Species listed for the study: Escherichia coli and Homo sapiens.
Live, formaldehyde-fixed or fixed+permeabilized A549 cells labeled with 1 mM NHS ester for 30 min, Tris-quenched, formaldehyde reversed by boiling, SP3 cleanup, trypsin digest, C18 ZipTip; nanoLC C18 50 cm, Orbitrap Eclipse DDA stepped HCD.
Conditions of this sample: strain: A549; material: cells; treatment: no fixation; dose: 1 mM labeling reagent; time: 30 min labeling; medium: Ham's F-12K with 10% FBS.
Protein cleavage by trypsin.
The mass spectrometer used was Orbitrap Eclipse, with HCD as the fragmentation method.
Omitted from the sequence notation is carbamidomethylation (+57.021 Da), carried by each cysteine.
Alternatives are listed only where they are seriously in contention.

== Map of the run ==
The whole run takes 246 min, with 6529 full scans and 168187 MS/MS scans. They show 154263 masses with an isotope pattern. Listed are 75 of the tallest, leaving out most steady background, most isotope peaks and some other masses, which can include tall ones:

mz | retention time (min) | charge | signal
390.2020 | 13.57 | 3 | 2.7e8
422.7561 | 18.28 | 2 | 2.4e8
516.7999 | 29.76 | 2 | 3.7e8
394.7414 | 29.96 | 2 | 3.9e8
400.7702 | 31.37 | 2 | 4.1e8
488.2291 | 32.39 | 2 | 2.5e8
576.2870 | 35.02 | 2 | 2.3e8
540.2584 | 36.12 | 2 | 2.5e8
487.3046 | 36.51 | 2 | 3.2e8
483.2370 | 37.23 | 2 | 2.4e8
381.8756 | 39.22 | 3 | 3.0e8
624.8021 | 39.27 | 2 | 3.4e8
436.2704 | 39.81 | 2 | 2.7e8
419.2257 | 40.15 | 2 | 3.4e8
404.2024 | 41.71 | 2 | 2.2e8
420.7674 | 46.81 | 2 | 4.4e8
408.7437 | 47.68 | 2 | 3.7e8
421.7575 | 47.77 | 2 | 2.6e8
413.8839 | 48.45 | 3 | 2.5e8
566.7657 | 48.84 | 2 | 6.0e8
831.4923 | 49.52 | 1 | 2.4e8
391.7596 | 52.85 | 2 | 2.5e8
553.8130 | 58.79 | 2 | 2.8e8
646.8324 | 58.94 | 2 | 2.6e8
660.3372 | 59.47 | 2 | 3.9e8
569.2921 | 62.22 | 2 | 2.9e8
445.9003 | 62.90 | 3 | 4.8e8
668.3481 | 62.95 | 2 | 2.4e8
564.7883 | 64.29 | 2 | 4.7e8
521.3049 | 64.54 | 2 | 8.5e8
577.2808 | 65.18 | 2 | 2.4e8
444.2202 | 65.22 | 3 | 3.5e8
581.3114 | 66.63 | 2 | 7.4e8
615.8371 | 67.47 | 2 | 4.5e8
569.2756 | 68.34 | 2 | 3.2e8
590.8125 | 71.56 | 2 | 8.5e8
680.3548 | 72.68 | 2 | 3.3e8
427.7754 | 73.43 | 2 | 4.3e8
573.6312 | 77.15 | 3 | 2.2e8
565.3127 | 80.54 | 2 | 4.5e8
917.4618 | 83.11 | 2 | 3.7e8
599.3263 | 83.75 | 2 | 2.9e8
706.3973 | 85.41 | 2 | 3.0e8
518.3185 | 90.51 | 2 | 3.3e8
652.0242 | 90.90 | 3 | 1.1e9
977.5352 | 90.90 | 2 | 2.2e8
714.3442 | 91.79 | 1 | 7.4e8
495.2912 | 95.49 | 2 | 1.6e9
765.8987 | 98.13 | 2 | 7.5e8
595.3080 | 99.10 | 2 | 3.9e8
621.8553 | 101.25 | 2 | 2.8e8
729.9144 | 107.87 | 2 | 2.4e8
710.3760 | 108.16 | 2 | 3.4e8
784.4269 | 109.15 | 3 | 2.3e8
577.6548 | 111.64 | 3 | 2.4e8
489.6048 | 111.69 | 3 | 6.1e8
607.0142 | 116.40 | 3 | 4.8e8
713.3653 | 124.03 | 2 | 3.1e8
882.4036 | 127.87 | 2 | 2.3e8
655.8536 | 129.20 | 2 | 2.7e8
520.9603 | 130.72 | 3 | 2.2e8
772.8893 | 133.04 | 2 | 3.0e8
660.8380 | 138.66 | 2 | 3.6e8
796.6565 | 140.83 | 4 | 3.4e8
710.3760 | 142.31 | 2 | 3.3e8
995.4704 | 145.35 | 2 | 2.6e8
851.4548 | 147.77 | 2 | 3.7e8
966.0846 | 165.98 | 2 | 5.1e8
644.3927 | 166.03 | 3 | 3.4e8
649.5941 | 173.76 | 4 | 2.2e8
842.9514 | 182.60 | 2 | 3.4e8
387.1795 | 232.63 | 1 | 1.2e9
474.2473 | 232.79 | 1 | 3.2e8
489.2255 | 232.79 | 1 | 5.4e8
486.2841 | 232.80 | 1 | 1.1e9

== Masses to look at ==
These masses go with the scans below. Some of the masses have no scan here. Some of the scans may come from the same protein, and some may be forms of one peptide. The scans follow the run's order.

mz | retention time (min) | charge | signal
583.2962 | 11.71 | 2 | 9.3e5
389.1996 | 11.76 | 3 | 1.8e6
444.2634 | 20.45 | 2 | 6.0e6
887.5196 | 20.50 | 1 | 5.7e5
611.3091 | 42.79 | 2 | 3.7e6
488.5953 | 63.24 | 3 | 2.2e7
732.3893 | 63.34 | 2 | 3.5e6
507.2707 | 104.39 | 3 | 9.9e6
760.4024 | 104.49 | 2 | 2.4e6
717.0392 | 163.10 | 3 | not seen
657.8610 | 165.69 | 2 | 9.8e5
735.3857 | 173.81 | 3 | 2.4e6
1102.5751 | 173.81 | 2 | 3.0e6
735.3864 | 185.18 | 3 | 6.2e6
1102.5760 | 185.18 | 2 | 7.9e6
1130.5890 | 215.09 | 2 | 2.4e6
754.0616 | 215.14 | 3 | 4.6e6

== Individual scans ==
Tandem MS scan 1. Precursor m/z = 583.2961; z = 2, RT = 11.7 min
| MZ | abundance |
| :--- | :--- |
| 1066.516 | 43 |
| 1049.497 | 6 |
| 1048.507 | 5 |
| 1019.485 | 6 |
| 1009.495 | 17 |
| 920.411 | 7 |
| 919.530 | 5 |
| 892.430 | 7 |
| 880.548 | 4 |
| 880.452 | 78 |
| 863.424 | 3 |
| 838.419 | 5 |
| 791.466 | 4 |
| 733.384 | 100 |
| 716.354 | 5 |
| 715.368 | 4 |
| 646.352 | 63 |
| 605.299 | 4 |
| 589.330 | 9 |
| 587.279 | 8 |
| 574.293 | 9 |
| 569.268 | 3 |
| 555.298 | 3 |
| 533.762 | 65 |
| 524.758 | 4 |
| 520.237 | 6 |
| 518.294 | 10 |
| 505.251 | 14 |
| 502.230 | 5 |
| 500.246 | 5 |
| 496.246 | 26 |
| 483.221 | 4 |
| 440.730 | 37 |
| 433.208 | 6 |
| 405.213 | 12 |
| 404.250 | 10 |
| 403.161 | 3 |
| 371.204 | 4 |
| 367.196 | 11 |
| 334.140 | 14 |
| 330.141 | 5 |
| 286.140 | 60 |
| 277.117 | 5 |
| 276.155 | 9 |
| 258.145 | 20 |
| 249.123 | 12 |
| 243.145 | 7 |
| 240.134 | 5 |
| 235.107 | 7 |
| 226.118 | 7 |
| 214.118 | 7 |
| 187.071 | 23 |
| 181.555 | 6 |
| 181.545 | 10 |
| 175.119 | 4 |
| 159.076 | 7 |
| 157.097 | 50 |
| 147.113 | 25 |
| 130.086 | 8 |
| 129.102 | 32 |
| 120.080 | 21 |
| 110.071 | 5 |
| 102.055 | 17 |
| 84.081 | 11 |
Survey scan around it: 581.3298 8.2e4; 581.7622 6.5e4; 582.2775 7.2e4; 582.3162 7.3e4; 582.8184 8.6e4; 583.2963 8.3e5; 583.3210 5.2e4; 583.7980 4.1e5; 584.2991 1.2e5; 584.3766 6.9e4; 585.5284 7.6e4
Identified fragments:
147.113,y1+ +K
276.155,y2+ +E
404.250,y3+ +K
518.294,y4+ +N
589.330,y5+ +A
646.352,y6+ +G
733.384,y7+ +S
367.196,y7++
880.452,y8+ +F
440.730,y8++
1009.495,y9+ +E
505.251,y9++
1066.516,y10+ +G
533.762,y10++
157.097,b2+ +VG
286.140,b3+ +E
433.208,b4+ +F
520.237,b5+ +S
1019.485,b10+
130.086,y1-NH3+
715.368,y7-H2O+
716.354,y7-NH3+
863.424,y8-NH3+
496.246,y9-H2O++
1048.507,y10-H2O+
1049.497,y10-NH3+
524.758,y10-H2O++
502.230,b5-H2O+
129.102,a2+
258.145,a3+
405.213,a4+
574.293,parent-H2O++
159.076,internal-GE-CO
187.071,internal-GE
235.107,internal-FS
243.145,internal-NK
249.123,internal-EF-CO
277.117,internal-EF
330.141,internal-SGAN
334.140,internal-GEF
371.204,internal-GANK
84.081,K-NH3 immonium
102.055,E immonium
120.080,F immonium
Shortlist:
1. VGEFSGANKEK (prob. 99%)

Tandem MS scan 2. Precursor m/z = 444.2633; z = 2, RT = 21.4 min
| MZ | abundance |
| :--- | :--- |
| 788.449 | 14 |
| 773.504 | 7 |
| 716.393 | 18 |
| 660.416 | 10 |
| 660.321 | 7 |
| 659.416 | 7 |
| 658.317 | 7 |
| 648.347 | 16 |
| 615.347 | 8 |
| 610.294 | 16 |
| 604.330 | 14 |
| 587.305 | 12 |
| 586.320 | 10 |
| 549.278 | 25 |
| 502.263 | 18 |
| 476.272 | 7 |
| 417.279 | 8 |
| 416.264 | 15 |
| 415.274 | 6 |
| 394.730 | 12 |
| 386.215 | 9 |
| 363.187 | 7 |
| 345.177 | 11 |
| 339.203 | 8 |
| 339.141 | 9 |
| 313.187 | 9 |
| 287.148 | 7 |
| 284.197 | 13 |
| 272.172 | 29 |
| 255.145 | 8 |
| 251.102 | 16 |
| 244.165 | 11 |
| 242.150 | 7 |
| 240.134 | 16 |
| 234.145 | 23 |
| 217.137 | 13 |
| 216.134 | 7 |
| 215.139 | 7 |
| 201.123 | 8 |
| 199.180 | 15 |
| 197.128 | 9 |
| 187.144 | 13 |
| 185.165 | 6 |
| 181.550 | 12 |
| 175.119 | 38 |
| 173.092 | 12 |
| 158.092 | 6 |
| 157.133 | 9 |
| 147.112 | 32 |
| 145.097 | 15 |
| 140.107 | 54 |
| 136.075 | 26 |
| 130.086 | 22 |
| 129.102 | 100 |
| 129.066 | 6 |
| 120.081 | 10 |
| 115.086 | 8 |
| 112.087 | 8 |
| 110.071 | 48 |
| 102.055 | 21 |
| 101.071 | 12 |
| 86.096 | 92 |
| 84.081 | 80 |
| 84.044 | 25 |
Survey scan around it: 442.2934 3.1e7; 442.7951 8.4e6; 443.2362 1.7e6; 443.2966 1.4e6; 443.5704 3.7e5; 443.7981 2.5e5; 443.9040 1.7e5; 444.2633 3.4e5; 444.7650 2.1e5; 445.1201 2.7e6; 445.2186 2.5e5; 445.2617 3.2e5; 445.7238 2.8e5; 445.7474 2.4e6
Identified fragments:
147.112,y1+ +K
234.145,y2+ +S
363.187,y3+ +E
476.272,y4+ +I
604.330,y5+ +Q
788.449,y6+ +K[Propionyl]
394.730,y6++
284.197,b2+ +VK[Propionyl]
129.102,y1-H2O+
130.086,y1-NH3+
216.134,y2-H2O+
345.177,y3-H2O+
586.320,y5-H2O+
587.305,y5-NH3+
386.215,y6-NH3++
84.044,E-H2O immonium
84.081,K-NH3 immonium
86.096,L/I immonium
101.071,Q immonium
102.055,E immonium
Shortlist:
1. VK[Propionyl]QIESK (prob. 90%)

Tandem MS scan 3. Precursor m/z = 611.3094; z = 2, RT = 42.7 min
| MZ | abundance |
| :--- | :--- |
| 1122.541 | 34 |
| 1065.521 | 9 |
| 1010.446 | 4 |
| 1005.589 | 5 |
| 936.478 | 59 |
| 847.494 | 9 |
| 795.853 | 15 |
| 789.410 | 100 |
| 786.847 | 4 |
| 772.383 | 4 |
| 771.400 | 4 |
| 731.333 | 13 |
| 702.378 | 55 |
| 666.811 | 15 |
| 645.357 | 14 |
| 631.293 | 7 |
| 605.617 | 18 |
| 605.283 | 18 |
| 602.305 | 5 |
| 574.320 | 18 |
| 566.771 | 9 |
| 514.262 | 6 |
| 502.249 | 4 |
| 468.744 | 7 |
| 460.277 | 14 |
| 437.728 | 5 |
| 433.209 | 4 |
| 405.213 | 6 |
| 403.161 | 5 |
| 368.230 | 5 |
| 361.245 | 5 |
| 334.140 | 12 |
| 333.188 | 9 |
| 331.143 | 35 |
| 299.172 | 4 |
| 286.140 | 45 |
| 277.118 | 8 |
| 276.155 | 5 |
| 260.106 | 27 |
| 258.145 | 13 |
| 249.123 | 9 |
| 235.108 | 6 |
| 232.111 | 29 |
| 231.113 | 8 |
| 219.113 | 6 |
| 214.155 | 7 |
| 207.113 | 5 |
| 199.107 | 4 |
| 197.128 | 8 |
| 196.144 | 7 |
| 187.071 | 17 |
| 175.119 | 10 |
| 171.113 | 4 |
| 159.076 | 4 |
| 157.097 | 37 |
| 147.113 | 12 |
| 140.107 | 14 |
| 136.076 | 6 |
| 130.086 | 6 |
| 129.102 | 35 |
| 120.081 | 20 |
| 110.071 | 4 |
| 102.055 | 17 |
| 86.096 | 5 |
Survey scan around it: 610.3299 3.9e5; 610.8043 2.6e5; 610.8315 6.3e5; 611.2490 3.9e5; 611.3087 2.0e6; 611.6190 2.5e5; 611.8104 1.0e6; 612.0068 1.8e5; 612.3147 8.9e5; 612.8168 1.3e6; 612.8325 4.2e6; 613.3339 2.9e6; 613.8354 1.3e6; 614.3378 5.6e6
Relative to scan 1, the neutral mass is about 56.03 Da heavier. Recurring here: that scan's b2+, b3+, b4+, y1+ and y2+. Moved by the same mass: scan 1's y3+ to 460.277, y4+ to 574.320, y5+ to 645.357, y6+ to 702.378, y7+ to 789.410.
Identified fragments:
147.113,y1+ +K
276.155,y2+ +E
460.277,y3+ +K[Propionyl]
574.320,y4+ +N
645.357,y5+ +A
702.378,y6+ +G
789.410,y7+ +S
936.478,y8+ +F
468.744,y8++
1065.521,y9+ +E
1122.541,y10+ +G
157.097,b2+ +VG
286.140,b3+ +E
433.209,b4+ +F
130.086,y1-NH3+
771.400,y7-H2O+
772.383,y7-NH3+
129.102,a2+
258.145,a3+
405.213,a4+
602.305,parent-H2O++
159.076,internal-GE-CO
187.071,internal-GE
207.113,internal-FS-CO
235.108,internal-FS
249.123,internal-EF-CO
277.118,internal-EF
299.172,internal-NK[Propionyl]
334.140,internal-GEF
102.055,E immonium
120.081,F immonium
Shortlist:
1. VGEFSGANK[Propionyl]EK (prob. 90%)

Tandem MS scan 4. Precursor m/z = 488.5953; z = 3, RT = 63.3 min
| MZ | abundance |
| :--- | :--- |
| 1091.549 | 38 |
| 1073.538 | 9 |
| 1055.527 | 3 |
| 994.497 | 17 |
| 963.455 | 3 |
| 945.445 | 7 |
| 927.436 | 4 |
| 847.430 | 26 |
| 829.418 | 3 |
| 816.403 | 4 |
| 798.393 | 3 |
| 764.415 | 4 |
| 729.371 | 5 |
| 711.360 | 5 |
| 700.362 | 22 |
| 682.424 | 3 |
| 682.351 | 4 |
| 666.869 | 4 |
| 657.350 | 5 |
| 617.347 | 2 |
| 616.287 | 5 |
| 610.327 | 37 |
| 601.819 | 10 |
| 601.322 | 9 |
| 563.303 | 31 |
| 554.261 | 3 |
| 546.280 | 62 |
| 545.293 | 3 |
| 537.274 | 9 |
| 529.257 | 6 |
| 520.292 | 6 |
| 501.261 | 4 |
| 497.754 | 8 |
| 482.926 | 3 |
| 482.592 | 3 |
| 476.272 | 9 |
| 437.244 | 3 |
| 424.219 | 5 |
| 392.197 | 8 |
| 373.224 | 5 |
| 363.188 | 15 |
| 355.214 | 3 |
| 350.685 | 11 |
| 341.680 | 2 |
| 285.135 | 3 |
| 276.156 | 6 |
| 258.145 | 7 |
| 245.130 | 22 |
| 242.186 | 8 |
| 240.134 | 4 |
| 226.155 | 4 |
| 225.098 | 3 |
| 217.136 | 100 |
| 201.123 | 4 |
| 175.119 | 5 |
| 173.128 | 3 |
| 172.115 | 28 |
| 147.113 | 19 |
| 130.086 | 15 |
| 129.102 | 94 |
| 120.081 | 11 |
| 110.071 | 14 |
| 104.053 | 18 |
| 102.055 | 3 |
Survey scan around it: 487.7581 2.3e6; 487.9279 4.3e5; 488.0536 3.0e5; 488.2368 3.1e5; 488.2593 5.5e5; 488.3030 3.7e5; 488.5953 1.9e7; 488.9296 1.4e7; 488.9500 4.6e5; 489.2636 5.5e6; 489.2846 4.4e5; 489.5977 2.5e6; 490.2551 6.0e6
Identified fragments:
147.113,y1+ +K
276.156,y2+ +E
363.188,y3+ +S
476.272,y4+ +L
563.303,y5+ +S
700.362,y6+ +H
350.685,y6++
847.430,y7+ +F
424.219,y7++
994.497,y8+ +F
497.754,y8++
1091.549,y9+ +P
546.280,y9++
610.327,y10++ +K
666.869,y11++ +I
245.130,b2+ +MI
373.224,b3+ +K
617.347,b5+ +PF
764.415,b6+ +F
129.102,y1-H2O+
130.086,y1-NH3+
258.145,y2-H2O+
545.293,y5-H2O+
682.351,y6-H2O+
341.680,y6-H2O++
829.418,y7-H2O+
1073.538,y9-H2O+
537.274,y9-H2O++
601.322,y10-H2O++
601.819,y10-NH3++
355.214,b3-H2O+
217.136,a2+
482.592,parent-H2O+++
173.128,internal-SL-CO
201.123,internal-SL
225.098,internal-HS
226.155,internal-KP
242.186,internal-IK
285.135,internal-FH
392.197,internal-PFF
520.292,internal-KPFF
529.257,internal-PFFH
616.287,internal-PFFHS
729.371,internal-PFFHSL
102.055,E immonium
104.053,M immonium
110.071,H immonium
120.081,F immonium
482.926,parent-H2O+++ iso1
Shortlist:
1. MIKPFFHSLSEK (prob. 99%)

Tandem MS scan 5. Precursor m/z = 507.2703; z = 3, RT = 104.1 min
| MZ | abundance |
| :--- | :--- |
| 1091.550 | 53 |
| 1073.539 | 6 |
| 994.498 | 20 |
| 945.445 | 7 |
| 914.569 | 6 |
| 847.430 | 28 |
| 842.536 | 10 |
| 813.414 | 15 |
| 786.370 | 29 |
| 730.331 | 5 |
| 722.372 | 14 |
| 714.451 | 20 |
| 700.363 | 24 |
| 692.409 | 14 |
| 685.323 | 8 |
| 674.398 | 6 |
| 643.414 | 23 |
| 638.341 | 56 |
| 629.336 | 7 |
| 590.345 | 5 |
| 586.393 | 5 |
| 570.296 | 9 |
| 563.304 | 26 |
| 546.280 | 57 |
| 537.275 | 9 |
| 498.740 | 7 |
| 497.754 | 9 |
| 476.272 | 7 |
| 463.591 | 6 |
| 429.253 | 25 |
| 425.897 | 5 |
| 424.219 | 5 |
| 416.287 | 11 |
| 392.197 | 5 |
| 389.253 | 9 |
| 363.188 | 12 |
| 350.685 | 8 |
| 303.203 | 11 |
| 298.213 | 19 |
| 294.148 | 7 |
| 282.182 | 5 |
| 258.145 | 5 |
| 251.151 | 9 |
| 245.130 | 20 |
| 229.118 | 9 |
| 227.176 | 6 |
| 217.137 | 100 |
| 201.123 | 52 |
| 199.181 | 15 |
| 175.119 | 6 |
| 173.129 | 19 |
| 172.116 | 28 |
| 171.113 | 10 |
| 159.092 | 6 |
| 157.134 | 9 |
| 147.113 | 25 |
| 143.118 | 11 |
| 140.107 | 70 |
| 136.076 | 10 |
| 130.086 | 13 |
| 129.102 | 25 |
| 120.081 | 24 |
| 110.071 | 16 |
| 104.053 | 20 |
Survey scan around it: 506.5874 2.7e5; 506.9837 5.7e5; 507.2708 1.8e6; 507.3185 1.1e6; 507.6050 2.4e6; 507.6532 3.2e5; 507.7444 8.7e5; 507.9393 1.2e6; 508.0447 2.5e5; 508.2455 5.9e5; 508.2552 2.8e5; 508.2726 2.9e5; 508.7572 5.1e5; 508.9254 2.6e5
Compared with scan 4, the neutral mass is about 56.03 Da heavier. The peaks in common include that scan's y6+, y6++, y7+, y7++, y8+, y8++, y9+ and y9++. Shifted by that mass, divided by the ion's charge: scan 4's b3+ to 429.253, y10++ to 638.341.
Identified fragments:
147.113,y1+ +K
363.188,y3+ +SE
476.272,y4+ +L
563.304,y5+ +S
700.363,y6+ +H
350.685,y6++
847.430,y7+ +F
424.219,y7++
994.498,y8+ +F
497.754,y8++
1091.550,y9+ +P
546.280,y9++
638.341,y10++ +K[Propionyl]
425.897,y10+++
463.591,y11+++ +I
245.130,b2+ +MI
429.253,b3+ +K[Propionyl]
129.102,y1-H2O+
130.086,y1-NH3+
258.145,y2-H2O+
1073.539,y9-H2O+
537.275,y9-H2O++
629.336,y10-H2O++
217.137,a2+
173.129,internal-SL-CO
201.123,internal-SL
282.182,internal-K[Propionyl]P
298.213,internal-IK[Propionyl]
392.197,internal-PFF
104.053,M immonium
110.071,H immonium
120.081,F immonium
Shortlist:
1. MIK[Propionyl]PFFHSLSEK (prob. 90%)

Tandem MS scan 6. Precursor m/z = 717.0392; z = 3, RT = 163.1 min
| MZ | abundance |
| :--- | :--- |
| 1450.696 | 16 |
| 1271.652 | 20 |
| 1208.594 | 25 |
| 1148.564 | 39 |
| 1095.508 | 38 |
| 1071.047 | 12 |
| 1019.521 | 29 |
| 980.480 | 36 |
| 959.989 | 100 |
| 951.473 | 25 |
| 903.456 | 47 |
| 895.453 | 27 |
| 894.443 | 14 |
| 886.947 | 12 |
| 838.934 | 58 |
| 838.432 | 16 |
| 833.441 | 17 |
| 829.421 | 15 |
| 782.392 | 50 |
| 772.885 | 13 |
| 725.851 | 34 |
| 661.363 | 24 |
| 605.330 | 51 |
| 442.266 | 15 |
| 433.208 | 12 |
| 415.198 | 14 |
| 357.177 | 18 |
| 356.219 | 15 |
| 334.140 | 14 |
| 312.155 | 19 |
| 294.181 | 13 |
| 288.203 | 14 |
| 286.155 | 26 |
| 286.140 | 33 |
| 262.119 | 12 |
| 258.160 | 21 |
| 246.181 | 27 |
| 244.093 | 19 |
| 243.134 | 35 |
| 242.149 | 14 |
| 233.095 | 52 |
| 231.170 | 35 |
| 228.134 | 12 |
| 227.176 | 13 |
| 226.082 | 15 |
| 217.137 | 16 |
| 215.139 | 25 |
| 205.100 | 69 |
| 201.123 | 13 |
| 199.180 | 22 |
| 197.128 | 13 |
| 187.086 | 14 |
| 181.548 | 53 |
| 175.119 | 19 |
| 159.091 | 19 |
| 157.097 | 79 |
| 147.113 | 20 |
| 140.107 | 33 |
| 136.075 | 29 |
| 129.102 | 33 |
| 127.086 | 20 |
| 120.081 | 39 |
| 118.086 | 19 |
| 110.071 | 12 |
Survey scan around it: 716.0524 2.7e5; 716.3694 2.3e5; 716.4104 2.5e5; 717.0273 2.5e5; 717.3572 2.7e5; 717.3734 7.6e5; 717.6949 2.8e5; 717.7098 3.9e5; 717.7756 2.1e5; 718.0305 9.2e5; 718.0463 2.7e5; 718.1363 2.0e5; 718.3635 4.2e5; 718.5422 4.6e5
Against scan 1, the neutral mass is about 983.52 Da heavier. Recurring here: scan 1's b2+, b3+ and b4+.
Identified fragments:
118.086,y1+ +V
231.170,y2+ +L
157.097,b2+ +VG
286.140,b3+ +E
433.208,b4+ +F
1148.564,b11+
838.432,b16++
895.453,b17++ +N
415.198,b4-H2O+
772.885,b15-H2O++
829.421,b16-H2O++
129.102,a2+
244.093,internal-GAN[Deamidated]
334.140,internal-GEF
357.177,internal-INE
442.266,internal-KLEA
120.081,F immonium
Shortlist:
1. VGEFSGAN[Deamidated]KEKLEATINELV (prob. 80%)

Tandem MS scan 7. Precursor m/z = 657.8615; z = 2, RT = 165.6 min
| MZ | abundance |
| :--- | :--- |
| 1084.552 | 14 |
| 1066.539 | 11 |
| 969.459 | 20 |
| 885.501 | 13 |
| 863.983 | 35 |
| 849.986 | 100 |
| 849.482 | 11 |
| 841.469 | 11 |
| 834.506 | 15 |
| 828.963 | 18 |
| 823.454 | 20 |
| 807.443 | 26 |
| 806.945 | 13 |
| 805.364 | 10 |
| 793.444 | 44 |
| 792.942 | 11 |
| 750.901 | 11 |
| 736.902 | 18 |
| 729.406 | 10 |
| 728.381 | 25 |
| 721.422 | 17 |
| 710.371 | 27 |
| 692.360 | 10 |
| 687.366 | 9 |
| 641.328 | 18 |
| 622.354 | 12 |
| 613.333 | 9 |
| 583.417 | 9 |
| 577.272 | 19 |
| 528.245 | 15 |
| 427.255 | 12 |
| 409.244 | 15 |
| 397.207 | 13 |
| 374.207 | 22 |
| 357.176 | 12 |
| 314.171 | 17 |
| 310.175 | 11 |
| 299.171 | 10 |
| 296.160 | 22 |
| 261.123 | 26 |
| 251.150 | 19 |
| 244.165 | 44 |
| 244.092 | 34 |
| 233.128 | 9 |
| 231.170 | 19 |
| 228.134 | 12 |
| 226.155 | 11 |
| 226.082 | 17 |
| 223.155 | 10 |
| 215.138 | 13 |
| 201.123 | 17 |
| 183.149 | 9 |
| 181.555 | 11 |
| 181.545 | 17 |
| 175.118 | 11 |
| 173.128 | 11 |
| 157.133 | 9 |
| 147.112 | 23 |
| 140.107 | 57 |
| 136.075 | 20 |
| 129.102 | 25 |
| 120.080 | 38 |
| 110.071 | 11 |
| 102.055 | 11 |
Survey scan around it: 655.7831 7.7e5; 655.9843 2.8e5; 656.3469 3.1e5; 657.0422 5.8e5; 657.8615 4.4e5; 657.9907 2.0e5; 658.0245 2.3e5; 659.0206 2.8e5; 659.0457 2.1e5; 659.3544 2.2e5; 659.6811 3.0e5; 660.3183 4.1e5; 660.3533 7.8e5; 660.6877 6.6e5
Identified fragments:
231.170,y2+ +LV
314.171,b2+ +EK[Propionyl]
427.255,b3+ +L
728.381,b6+ +EAT
841.469,b7+ +I
1084.552,b9+ +NE
296.160,b2-H2O+
409.244,b3-H2O+
710.371,b6-H2O+
823.454,b7-H2O+
1066.539,b9-H2O+
102.055,a1+
Shortlist:
1. EK[Propionyl]LEATINELV (prob. 90%)

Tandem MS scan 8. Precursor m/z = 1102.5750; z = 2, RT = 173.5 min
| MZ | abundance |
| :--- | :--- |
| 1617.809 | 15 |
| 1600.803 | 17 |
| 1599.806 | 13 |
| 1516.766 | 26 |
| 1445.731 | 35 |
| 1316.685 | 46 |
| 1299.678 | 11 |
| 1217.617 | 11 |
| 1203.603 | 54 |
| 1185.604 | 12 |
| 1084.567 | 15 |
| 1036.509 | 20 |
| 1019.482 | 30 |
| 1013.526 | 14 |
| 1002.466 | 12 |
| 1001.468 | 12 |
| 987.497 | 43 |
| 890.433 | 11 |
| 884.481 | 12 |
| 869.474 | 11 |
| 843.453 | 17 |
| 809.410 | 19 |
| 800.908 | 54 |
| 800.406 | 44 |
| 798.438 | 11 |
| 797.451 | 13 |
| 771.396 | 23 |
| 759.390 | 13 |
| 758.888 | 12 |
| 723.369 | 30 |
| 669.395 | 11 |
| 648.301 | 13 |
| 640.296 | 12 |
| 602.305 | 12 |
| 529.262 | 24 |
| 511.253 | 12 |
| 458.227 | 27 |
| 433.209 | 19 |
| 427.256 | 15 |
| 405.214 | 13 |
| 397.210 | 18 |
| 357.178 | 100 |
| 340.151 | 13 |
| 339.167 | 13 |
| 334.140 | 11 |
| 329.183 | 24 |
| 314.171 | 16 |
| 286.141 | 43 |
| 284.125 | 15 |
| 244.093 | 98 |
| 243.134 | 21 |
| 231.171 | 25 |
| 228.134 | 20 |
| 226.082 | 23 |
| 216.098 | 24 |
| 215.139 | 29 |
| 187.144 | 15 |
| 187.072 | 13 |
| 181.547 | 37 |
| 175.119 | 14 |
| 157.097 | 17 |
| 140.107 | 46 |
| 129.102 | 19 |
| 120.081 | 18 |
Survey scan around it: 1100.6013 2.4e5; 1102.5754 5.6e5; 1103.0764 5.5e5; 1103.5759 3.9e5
Relative to scan 7, the neutral mass is about 889.43 Da heavier. The peaks in common include scan 7's y2+. Moved by the same mass: that scan's b2+ to 1203.603 (b11+ here), b3+ to 1316.685 (b12+ here), b6+ to 1617.809 (b15+ here).
Identified fragments:
231.171,y2+ +LV
157.097,b2+ +VG
286.141,b3+ +E
433.209,b4+ +F
648.301,b7+ +SGA
890.433,b9+ +NK
1019.482,b10+ +E
1203.603,b11+ +K[Propionyl]
602.305,b11++
1316.685,b12+ +L
1445.731,b13+ +E
723.369,b13++
1516.766,b14+ +A
758.888,b14++
1617.809,b15+ +T
809.410,b15++
987.497,b18++ +INE
1001.468,b10-H2O+
1599.806,b15-H2O+
800.406,b15-H2O++
129.102,a2+
405.214,a4+
187.072,internal-GE
187.144,internal-TI-CO
215.139,internal-TI
216.098,internal-SGA
226.082,internal-NE-H2O
228.134,internal-IN
243.134,internal-LE
244.093,internal-NE
314.171,internal-EK[Propionyl]
329.183,internal-TIN
334.140,internal-GEF
339.167,internal-INE-H2O
357.178,internal-INE
427.256,internal-EK[Propionyl]L
458.227,internal-TINE
120.081,F immonium
759.390,b14++ iso1
800.908,b15-H2O++ iso1
1002.466,b10-H2O+ iso1
1600.803,b15-H2O+ iso1
Shortlist:
1. VGEFSGANKEK[Propionyl]LEATINELV (prob. 90%)

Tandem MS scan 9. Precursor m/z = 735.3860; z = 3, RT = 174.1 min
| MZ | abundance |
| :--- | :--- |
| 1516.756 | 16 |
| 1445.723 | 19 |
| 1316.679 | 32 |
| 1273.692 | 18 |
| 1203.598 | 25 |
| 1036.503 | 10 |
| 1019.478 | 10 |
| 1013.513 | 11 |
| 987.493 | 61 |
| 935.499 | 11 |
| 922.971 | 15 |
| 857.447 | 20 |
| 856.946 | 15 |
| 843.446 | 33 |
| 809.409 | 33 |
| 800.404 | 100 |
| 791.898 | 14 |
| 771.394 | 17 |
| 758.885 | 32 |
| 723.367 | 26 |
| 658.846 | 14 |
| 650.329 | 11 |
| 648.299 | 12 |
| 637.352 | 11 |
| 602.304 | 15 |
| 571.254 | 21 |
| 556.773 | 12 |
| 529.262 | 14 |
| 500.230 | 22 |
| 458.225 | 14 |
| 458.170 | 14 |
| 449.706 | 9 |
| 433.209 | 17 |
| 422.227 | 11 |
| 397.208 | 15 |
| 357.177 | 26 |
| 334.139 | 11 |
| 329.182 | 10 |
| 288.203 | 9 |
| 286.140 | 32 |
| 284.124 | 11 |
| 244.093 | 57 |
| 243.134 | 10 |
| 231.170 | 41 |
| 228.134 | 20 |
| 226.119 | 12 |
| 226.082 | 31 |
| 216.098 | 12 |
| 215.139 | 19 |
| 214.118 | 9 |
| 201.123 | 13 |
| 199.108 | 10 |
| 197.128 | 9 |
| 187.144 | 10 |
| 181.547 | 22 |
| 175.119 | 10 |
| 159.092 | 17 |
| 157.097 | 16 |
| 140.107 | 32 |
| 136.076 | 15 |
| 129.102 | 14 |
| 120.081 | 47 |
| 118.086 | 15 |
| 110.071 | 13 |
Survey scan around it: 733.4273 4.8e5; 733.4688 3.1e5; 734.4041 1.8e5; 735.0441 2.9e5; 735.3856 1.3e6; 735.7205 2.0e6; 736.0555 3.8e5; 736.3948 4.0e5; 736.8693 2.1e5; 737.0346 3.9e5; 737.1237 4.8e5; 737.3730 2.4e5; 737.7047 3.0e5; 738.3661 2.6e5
The same neutral mass as scan 8, at another charge. The peaks in common include that scan's b12+, b13+, b13++, b14+, b14++, b15++, b18++ and y2+.
Identified fragments:
118.086,y1+ +V
231.170,y2+ +L
157.097,b2+ +VG
286.140,b3+ +E
433.209,b4+ +F
648.299,b7+ +SGA
1019.478,b10+ +NKE
1203.598,b11+ +K[Propionyl]
602.304,b11++
1316.679,b12+ +L
658.846,b12++
1445.723,b13+ +E
723.367,b13++
1516.756,b14+ +A
758.885,b14++
809.409,b15++ +T
922.971,b17++ +IN
987.493,b18++ +E
650.329,b12-NH3++
800.404,b15-H2O++
856.946,b16-H2O++
129.102,a2+
187.144,internal-TI-CO
197.128,internal-TI-H2O
215.139,internal-TI
216.098,internal-SGA
226.082,internal-NE-H2O
228.134,internal-IN
243.134,internal-LE
244.093,internal-NE
329.182,internal-TIN
334.139,internal-GEF
357.177,internal-INE
458.225,internal-TINE
120.081,F immonium
857.447,b16-H2O++ iso1
Shortlist:
1. VGEFSGANKEK[Propionyl]LEATINELV (prob. 90%)

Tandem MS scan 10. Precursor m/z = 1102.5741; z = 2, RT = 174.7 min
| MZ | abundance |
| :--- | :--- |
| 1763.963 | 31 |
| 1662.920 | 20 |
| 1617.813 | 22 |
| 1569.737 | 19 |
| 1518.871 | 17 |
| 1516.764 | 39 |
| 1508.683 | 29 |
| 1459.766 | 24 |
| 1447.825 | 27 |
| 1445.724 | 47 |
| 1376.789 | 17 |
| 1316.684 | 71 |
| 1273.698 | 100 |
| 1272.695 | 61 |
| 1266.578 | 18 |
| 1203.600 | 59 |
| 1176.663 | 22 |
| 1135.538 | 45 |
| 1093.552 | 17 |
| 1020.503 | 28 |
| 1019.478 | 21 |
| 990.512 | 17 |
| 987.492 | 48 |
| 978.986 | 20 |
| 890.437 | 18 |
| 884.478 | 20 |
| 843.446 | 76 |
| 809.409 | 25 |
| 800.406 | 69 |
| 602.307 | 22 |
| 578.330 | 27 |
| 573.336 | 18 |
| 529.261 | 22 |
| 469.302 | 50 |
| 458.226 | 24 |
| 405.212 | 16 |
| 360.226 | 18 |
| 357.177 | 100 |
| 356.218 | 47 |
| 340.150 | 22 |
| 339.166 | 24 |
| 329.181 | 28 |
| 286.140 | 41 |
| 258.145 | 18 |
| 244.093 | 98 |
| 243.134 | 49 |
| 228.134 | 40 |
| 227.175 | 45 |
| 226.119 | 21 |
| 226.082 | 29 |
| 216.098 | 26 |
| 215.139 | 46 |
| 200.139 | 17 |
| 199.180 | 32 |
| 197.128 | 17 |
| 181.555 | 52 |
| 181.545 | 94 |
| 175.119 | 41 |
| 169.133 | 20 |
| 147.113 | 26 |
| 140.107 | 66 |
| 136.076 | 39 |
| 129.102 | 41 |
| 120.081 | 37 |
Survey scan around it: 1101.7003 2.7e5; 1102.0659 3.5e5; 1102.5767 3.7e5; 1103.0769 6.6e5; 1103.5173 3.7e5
Identified fragments:
286.140,b3+ +VGE
890.437,b9+
1019.478,b10+ +E
1203.600,b11+ +K[Propionyl]
602.307,b11++
1316.684,b12+ +L
1445.724,b13+ +E
1516.764,b14+ +A
1617.813,b15+ +T
809.409,b15++
987.492,b18++ +INE
800.406,b15-H2O++
978.986,b18-NH3++
129.102,a2+
258.145,a3+
216.098,internal-SGA
329.181,internal-TIN
339.166,internal-INE-H2O
357.177,internal-INE
458.226,internal-TINE
120.081,F immonium
Shortlist:
1. VGEFSGANKEK[Propionyl]LEATINELV (prob. 40%)

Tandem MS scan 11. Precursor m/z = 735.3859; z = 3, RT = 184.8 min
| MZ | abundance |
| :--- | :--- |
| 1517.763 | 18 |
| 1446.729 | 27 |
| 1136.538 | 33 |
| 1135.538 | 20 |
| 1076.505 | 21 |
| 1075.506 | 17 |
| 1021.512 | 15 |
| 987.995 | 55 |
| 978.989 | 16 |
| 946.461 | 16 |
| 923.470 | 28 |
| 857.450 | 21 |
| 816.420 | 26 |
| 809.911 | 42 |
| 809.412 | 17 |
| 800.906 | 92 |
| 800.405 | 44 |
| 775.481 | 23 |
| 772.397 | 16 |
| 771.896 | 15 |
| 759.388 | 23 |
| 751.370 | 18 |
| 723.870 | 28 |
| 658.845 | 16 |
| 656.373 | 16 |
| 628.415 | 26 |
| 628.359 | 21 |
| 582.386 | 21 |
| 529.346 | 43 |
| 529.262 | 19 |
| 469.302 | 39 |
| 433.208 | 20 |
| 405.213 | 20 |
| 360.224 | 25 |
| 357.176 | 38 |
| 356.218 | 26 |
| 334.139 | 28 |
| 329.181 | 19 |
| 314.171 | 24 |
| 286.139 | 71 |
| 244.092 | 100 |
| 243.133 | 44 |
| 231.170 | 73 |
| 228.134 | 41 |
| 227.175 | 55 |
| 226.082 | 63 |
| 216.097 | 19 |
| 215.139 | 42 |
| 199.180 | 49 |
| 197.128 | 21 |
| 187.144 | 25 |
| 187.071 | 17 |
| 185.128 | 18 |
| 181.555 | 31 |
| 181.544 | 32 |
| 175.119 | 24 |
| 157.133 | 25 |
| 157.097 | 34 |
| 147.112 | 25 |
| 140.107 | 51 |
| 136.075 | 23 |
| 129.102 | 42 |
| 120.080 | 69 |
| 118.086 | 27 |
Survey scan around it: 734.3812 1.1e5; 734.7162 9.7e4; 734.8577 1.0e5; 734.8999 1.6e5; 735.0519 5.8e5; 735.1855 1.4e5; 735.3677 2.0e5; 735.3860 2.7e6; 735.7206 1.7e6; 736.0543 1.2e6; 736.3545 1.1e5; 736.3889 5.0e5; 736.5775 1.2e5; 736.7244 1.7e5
Identified fragments:
118.086,y1+ +V
231.170,y2+ +L
157.097,b2+ +VG
286.139,b3+ +E
433.208,b4+ +F
946.461,b9+
1075.506,b10+ +E
658.845,b12++ +KL
809.412,b15++ +EAT
800.405,b15-H2O++
978.989,b18-NH3++
129.102,a2+
405.213,a4+
216.097,internal-SGA
314.171,internal-LEA
329.181,internal-TIN
334.139,internal-GEF
357.176,internal-INE
120.080,F immonium
1076.505,b10+ iso1
Shortlist:
1. VGEFSGANK[Propionyl]EKLEATINELV (prob. 35%)

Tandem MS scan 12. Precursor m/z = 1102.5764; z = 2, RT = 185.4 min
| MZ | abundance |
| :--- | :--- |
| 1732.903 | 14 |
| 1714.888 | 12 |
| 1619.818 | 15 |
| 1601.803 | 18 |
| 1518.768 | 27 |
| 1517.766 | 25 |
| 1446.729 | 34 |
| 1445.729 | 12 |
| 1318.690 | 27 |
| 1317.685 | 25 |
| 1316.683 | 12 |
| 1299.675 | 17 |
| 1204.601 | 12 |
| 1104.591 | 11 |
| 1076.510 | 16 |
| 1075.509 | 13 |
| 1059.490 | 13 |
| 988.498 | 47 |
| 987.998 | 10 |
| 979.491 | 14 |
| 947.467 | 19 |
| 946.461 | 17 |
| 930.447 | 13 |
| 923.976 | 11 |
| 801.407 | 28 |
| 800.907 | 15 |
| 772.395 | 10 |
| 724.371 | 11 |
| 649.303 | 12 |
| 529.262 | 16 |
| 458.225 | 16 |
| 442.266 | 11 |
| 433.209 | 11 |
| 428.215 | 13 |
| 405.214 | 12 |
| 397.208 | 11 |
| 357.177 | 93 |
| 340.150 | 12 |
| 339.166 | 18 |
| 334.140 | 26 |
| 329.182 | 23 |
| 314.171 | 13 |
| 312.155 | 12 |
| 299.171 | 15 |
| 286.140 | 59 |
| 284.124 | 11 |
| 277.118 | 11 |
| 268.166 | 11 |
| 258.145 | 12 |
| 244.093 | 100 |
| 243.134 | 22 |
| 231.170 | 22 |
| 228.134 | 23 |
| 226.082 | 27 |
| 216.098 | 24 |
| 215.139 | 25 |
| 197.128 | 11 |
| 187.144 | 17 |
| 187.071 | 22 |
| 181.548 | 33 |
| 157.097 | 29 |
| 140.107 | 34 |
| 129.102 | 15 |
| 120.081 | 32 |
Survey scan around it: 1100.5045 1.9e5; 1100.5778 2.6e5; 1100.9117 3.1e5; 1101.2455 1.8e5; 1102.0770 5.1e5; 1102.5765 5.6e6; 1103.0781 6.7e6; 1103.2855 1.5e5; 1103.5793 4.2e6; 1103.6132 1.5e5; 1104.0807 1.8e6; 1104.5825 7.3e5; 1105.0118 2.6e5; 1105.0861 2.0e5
Identified fragments:
231.170,y2+ +LV
157.097,b2+ +VG
286.140,b3+ +E
433.209,b4+ +F
946.461,b9+
1075.509,b10+ +E
1316.683,b12+ +KL
1445.729,b13+ +E
129.102,a2+
258.145,a3+
405.214,a4+
216.098,internal-SGA
314.171,internal-LEA
329.182,internal-TIN
334.140,internal-GEF
339.166,internal-INE-H2O
357.177,internal-INE
428.215,internal-NK[Propionyl]E
442.266,internal-K[Propionyl]EK
458.225,internal-TINE
120.081,F immonium
947.467,b9+ iso1
1076.510,b10+ iso1
Shortlist:
1. VGEFSGANK[Propionyl]EKLEATINELV (prob. 40%)

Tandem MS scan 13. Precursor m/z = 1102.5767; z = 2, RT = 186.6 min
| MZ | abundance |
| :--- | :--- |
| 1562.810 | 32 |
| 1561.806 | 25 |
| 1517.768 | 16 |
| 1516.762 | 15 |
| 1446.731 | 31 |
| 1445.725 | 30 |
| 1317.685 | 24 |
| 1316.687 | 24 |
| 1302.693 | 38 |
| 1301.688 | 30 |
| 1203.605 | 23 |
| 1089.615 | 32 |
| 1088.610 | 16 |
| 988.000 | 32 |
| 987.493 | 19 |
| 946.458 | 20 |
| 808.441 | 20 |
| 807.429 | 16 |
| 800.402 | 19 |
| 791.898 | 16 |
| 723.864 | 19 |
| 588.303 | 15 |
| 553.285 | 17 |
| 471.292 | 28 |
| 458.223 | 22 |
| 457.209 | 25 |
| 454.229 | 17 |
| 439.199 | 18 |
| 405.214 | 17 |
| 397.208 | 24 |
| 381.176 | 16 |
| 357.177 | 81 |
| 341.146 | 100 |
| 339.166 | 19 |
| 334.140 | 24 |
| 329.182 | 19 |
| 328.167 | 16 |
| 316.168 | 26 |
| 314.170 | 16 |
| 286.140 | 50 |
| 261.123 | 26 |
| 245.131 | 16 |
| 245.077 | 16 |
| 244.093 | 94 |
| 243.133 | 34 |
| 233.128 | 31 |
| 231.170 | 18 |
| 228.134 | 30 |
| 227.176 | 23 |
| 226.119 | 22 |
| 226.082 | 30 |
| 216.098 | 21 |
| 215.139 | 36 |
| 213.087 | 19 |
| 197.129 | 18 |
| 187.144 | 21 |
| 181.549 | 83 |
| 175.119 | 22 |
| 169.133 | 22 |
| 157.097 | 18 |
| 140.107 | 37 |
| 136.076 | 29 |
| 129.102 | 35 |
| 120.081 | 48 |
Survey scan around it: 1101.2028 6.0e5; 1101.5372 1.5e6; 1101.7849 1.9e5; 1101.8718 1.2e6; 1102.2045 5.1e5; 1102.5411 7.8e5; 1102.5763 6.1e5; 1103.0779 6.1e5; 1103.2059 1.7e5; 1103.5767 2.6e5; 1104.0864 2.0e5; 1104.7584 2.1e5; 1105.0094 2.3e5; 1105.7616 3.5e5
Identified fragments:
231.170,y2+ +LV
157.097,b2+ +VG
286.140,b3+ +E
1203.605,b11+
1316.687,b12+ +L
1445.725,b13+ +E
1516.762,b14+ +A
987.493,b18++
800.402,b15-H2O++
129.102,a2+
120.081,F immonium
988.000,b18++ iso1
1317.685,b12+ iso1
1446.731,b13+ iso1
1517.768,b14+ iso1
Shortlist:
1. VGEFSGANKEK[Propionyl]LEATINELV (prob. 20%)
2. VGEFSGANK[Propionyl]EKLEATINELV (prob. 20%)
Too few site-determining ions to place the modification firmly.

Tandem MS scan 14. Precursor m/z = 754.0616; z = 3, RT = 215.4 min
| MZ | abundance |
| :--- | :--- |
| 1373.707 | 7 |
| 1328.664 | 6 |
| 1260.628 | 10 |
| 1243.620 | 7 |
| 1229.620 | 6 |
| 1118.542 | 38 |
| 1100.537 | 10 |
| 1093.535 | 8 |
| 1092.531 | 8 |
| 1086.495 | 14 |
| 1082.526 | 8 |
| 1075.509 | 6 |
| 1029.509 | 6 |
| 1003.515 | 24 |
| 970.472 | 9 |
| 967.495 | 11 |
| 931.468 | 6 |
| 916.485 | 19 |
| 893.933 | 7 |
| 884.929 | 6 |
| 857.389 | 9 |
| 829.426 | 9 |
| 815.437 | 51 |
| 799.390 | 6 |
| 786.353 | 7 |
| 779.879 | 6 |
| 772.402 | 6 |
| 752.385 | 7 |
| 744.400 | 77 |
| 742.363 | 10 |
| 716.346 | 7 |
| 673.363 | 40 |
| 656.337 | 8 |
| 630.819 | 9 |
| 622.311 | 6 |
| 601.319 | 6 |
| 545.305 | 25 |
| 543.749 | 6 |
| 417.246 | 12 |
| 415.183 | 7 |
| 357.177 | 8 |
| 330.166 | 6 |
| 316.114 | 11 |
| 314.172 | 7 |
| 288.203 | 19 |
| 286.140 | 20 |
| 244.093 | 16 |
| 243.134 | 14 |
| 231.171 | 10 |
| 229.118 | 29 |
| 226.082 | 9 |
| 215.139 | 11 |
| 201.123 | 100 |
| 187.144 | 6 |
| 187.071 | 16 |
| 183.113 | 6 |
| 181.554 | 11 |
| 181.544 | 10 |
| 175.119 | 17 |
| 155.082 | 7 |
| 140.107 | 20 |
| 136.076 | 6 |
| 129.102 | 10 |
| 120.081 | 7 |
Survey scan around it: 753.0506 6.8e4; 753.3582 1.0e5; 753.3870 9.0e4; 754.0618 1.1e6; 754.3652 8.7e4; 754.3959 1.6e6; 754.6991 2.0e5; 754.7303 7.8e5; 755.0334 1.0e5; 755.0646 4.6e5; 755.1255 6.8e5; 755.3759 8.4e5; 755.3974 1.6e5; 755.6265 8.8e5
Identified fragments: none made
Shortlist: unassigned

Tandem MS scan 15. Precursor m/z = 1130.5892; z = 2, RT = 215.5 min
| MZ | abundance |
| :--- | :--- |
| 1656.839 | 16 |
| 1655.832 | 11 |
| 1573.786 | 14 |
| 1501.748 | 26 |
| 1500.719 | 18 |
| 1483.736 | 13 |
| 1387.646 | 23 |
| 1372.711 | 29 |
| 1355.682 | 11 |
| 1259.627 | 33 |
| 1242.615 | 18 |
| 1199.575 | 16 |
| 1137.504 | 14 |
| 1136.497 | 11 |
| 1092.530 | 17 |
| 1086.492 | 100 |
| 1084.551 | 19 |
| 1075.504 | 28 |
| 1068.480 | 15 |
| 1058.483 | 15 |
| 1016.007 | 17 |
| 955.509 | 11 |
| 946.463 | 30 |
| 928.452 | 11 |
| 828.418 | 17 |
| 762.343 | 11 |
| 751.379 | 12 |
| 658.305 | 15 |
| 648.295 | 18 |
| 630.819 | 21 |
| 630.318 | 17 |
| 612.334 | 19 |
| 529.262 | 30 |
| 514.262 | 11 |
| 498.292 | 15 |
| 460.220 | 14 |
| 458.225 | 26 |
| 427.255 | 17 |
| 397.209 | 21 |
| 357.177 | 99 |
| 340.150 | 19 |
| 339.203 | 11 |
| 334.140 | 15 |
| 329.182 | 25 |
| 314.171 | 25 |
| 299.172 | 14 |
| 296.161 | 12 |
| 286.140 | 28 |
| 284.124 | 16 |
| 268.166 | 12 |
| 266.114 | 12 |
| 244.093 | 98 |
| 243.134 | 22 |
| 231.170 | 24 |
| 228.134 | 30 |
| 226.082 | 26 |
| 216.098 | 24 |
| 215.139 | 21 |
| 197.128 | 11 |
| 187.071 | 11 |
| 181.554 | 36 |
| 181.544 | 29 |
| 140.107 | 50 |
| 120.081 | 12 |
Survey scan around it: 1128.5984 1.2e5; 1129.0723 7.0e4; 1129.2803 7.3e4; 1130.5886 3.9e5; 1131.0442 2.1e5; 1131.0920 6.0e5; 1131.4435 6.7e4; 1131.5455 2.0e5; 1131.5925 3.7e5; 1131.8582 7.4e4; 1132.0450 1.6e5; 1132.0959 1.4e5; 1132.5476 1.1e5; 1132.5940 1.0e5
Identified fragments:
231.170,y2+ +LV
286.140,b3+ +VGE
648.295,b7+
762.343,b8+ +N
946.463,b9+ +K[Propionyl]
1075.504,b10+ +E
1259.627,b11+ +K[Propionyl]
630.318,b11++
1372.711,b12+ +L
1501.748,b13+ +E
751.379,b13++
928.452,b9-H2O+
1058.483,b10-NH3+
1355.682,b12-NH3+
1483.736,b13-H2O+
1655.832,b15-H2O+
828.418,b15-H2O++
216.098,internal-SGA
296.161,internal-LEA-H2O
314.171,internal-LEA
329.182,internal-TIN
334.140,internal-GEF
357.177,internal-INE
427.255,internal-EK[Propionyl]L
458.225,internal-TINE
498.292,internal-K[Propionyl]EK[Propionyl]
612.334,internal-NK[Propionyl]EK[Propionyl]
120.081,F immonium
630.819,b11++ iso1
1656.839,b15-H2O+ iso1
Shortlist:
1. VGEFSGANK[Propionyl]EK[Propionyl]LEATINELV (prob. 40%)

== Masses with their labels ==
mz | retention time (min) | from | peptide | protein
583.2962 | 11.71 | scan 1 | VGEFSGANKEK | TXN
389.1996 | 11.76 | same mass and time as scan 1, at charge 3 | VGEFSGANKEK | TXN
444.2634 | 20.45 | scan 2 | VK[Propionyl]QIESK | TXN
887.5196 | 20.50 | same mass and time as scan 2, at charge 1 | VK[Propionyl]QIESK | TXN
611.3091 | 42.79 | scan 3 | VGEFSGANK[Propionyl]EK | TXN
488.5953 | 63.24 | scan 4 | MIKPFFHSLSEK | TXN
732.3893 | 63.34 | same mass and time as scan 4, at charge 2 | MIKPFFHSLSEK | TXN
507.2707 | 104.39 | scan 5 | MIK[Propionyl]PFFHSLSEK | TXN
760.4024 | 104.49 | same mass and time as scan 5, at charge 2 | MIK[Propionyl]PFFHSLSEK | TXN
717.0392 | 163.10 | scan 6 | VGEFSGAN[Deamidated]KEKLEATINELV (uncertain) | TXN, if the peptide is right
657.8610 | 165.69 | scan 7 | EK[Propionyl]LEATINELV | TXN
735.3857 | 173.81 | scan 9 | VGEFSGANKEK[Propionyl]LEATINELV | TXN
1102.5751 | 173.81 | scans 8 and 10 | VGEFSGANKEK[Propionyl]LEATINELV | TXN
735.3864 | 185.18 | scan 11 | VGEFSGANK[Propionyl]EKLEATINELV (only a guess) | TXN, if the peptide is right
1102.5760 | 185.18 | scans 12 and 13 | VGEFSGANK[Propionyl]EKLEATINELV (only a guess) | TXN, if the peptide is right
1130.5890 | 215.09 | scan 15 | VGEFSGANK[Propionyl]EK[Propionyl]LEATINELV (only a guess) | TXN, if the peptide is right
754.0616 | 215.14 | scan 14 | unlabelled | -

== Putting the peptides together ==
- Scans 1, 2, 3, 4, 5, 7, 8 and 9: 5 peptides of Thioredoxin (TXN, P10599). These scans cover residues 2-8, 37-48 and 86-105 of its 105 residues. Scans 6, 10, 11, 12, 13 and 15 may belong here too.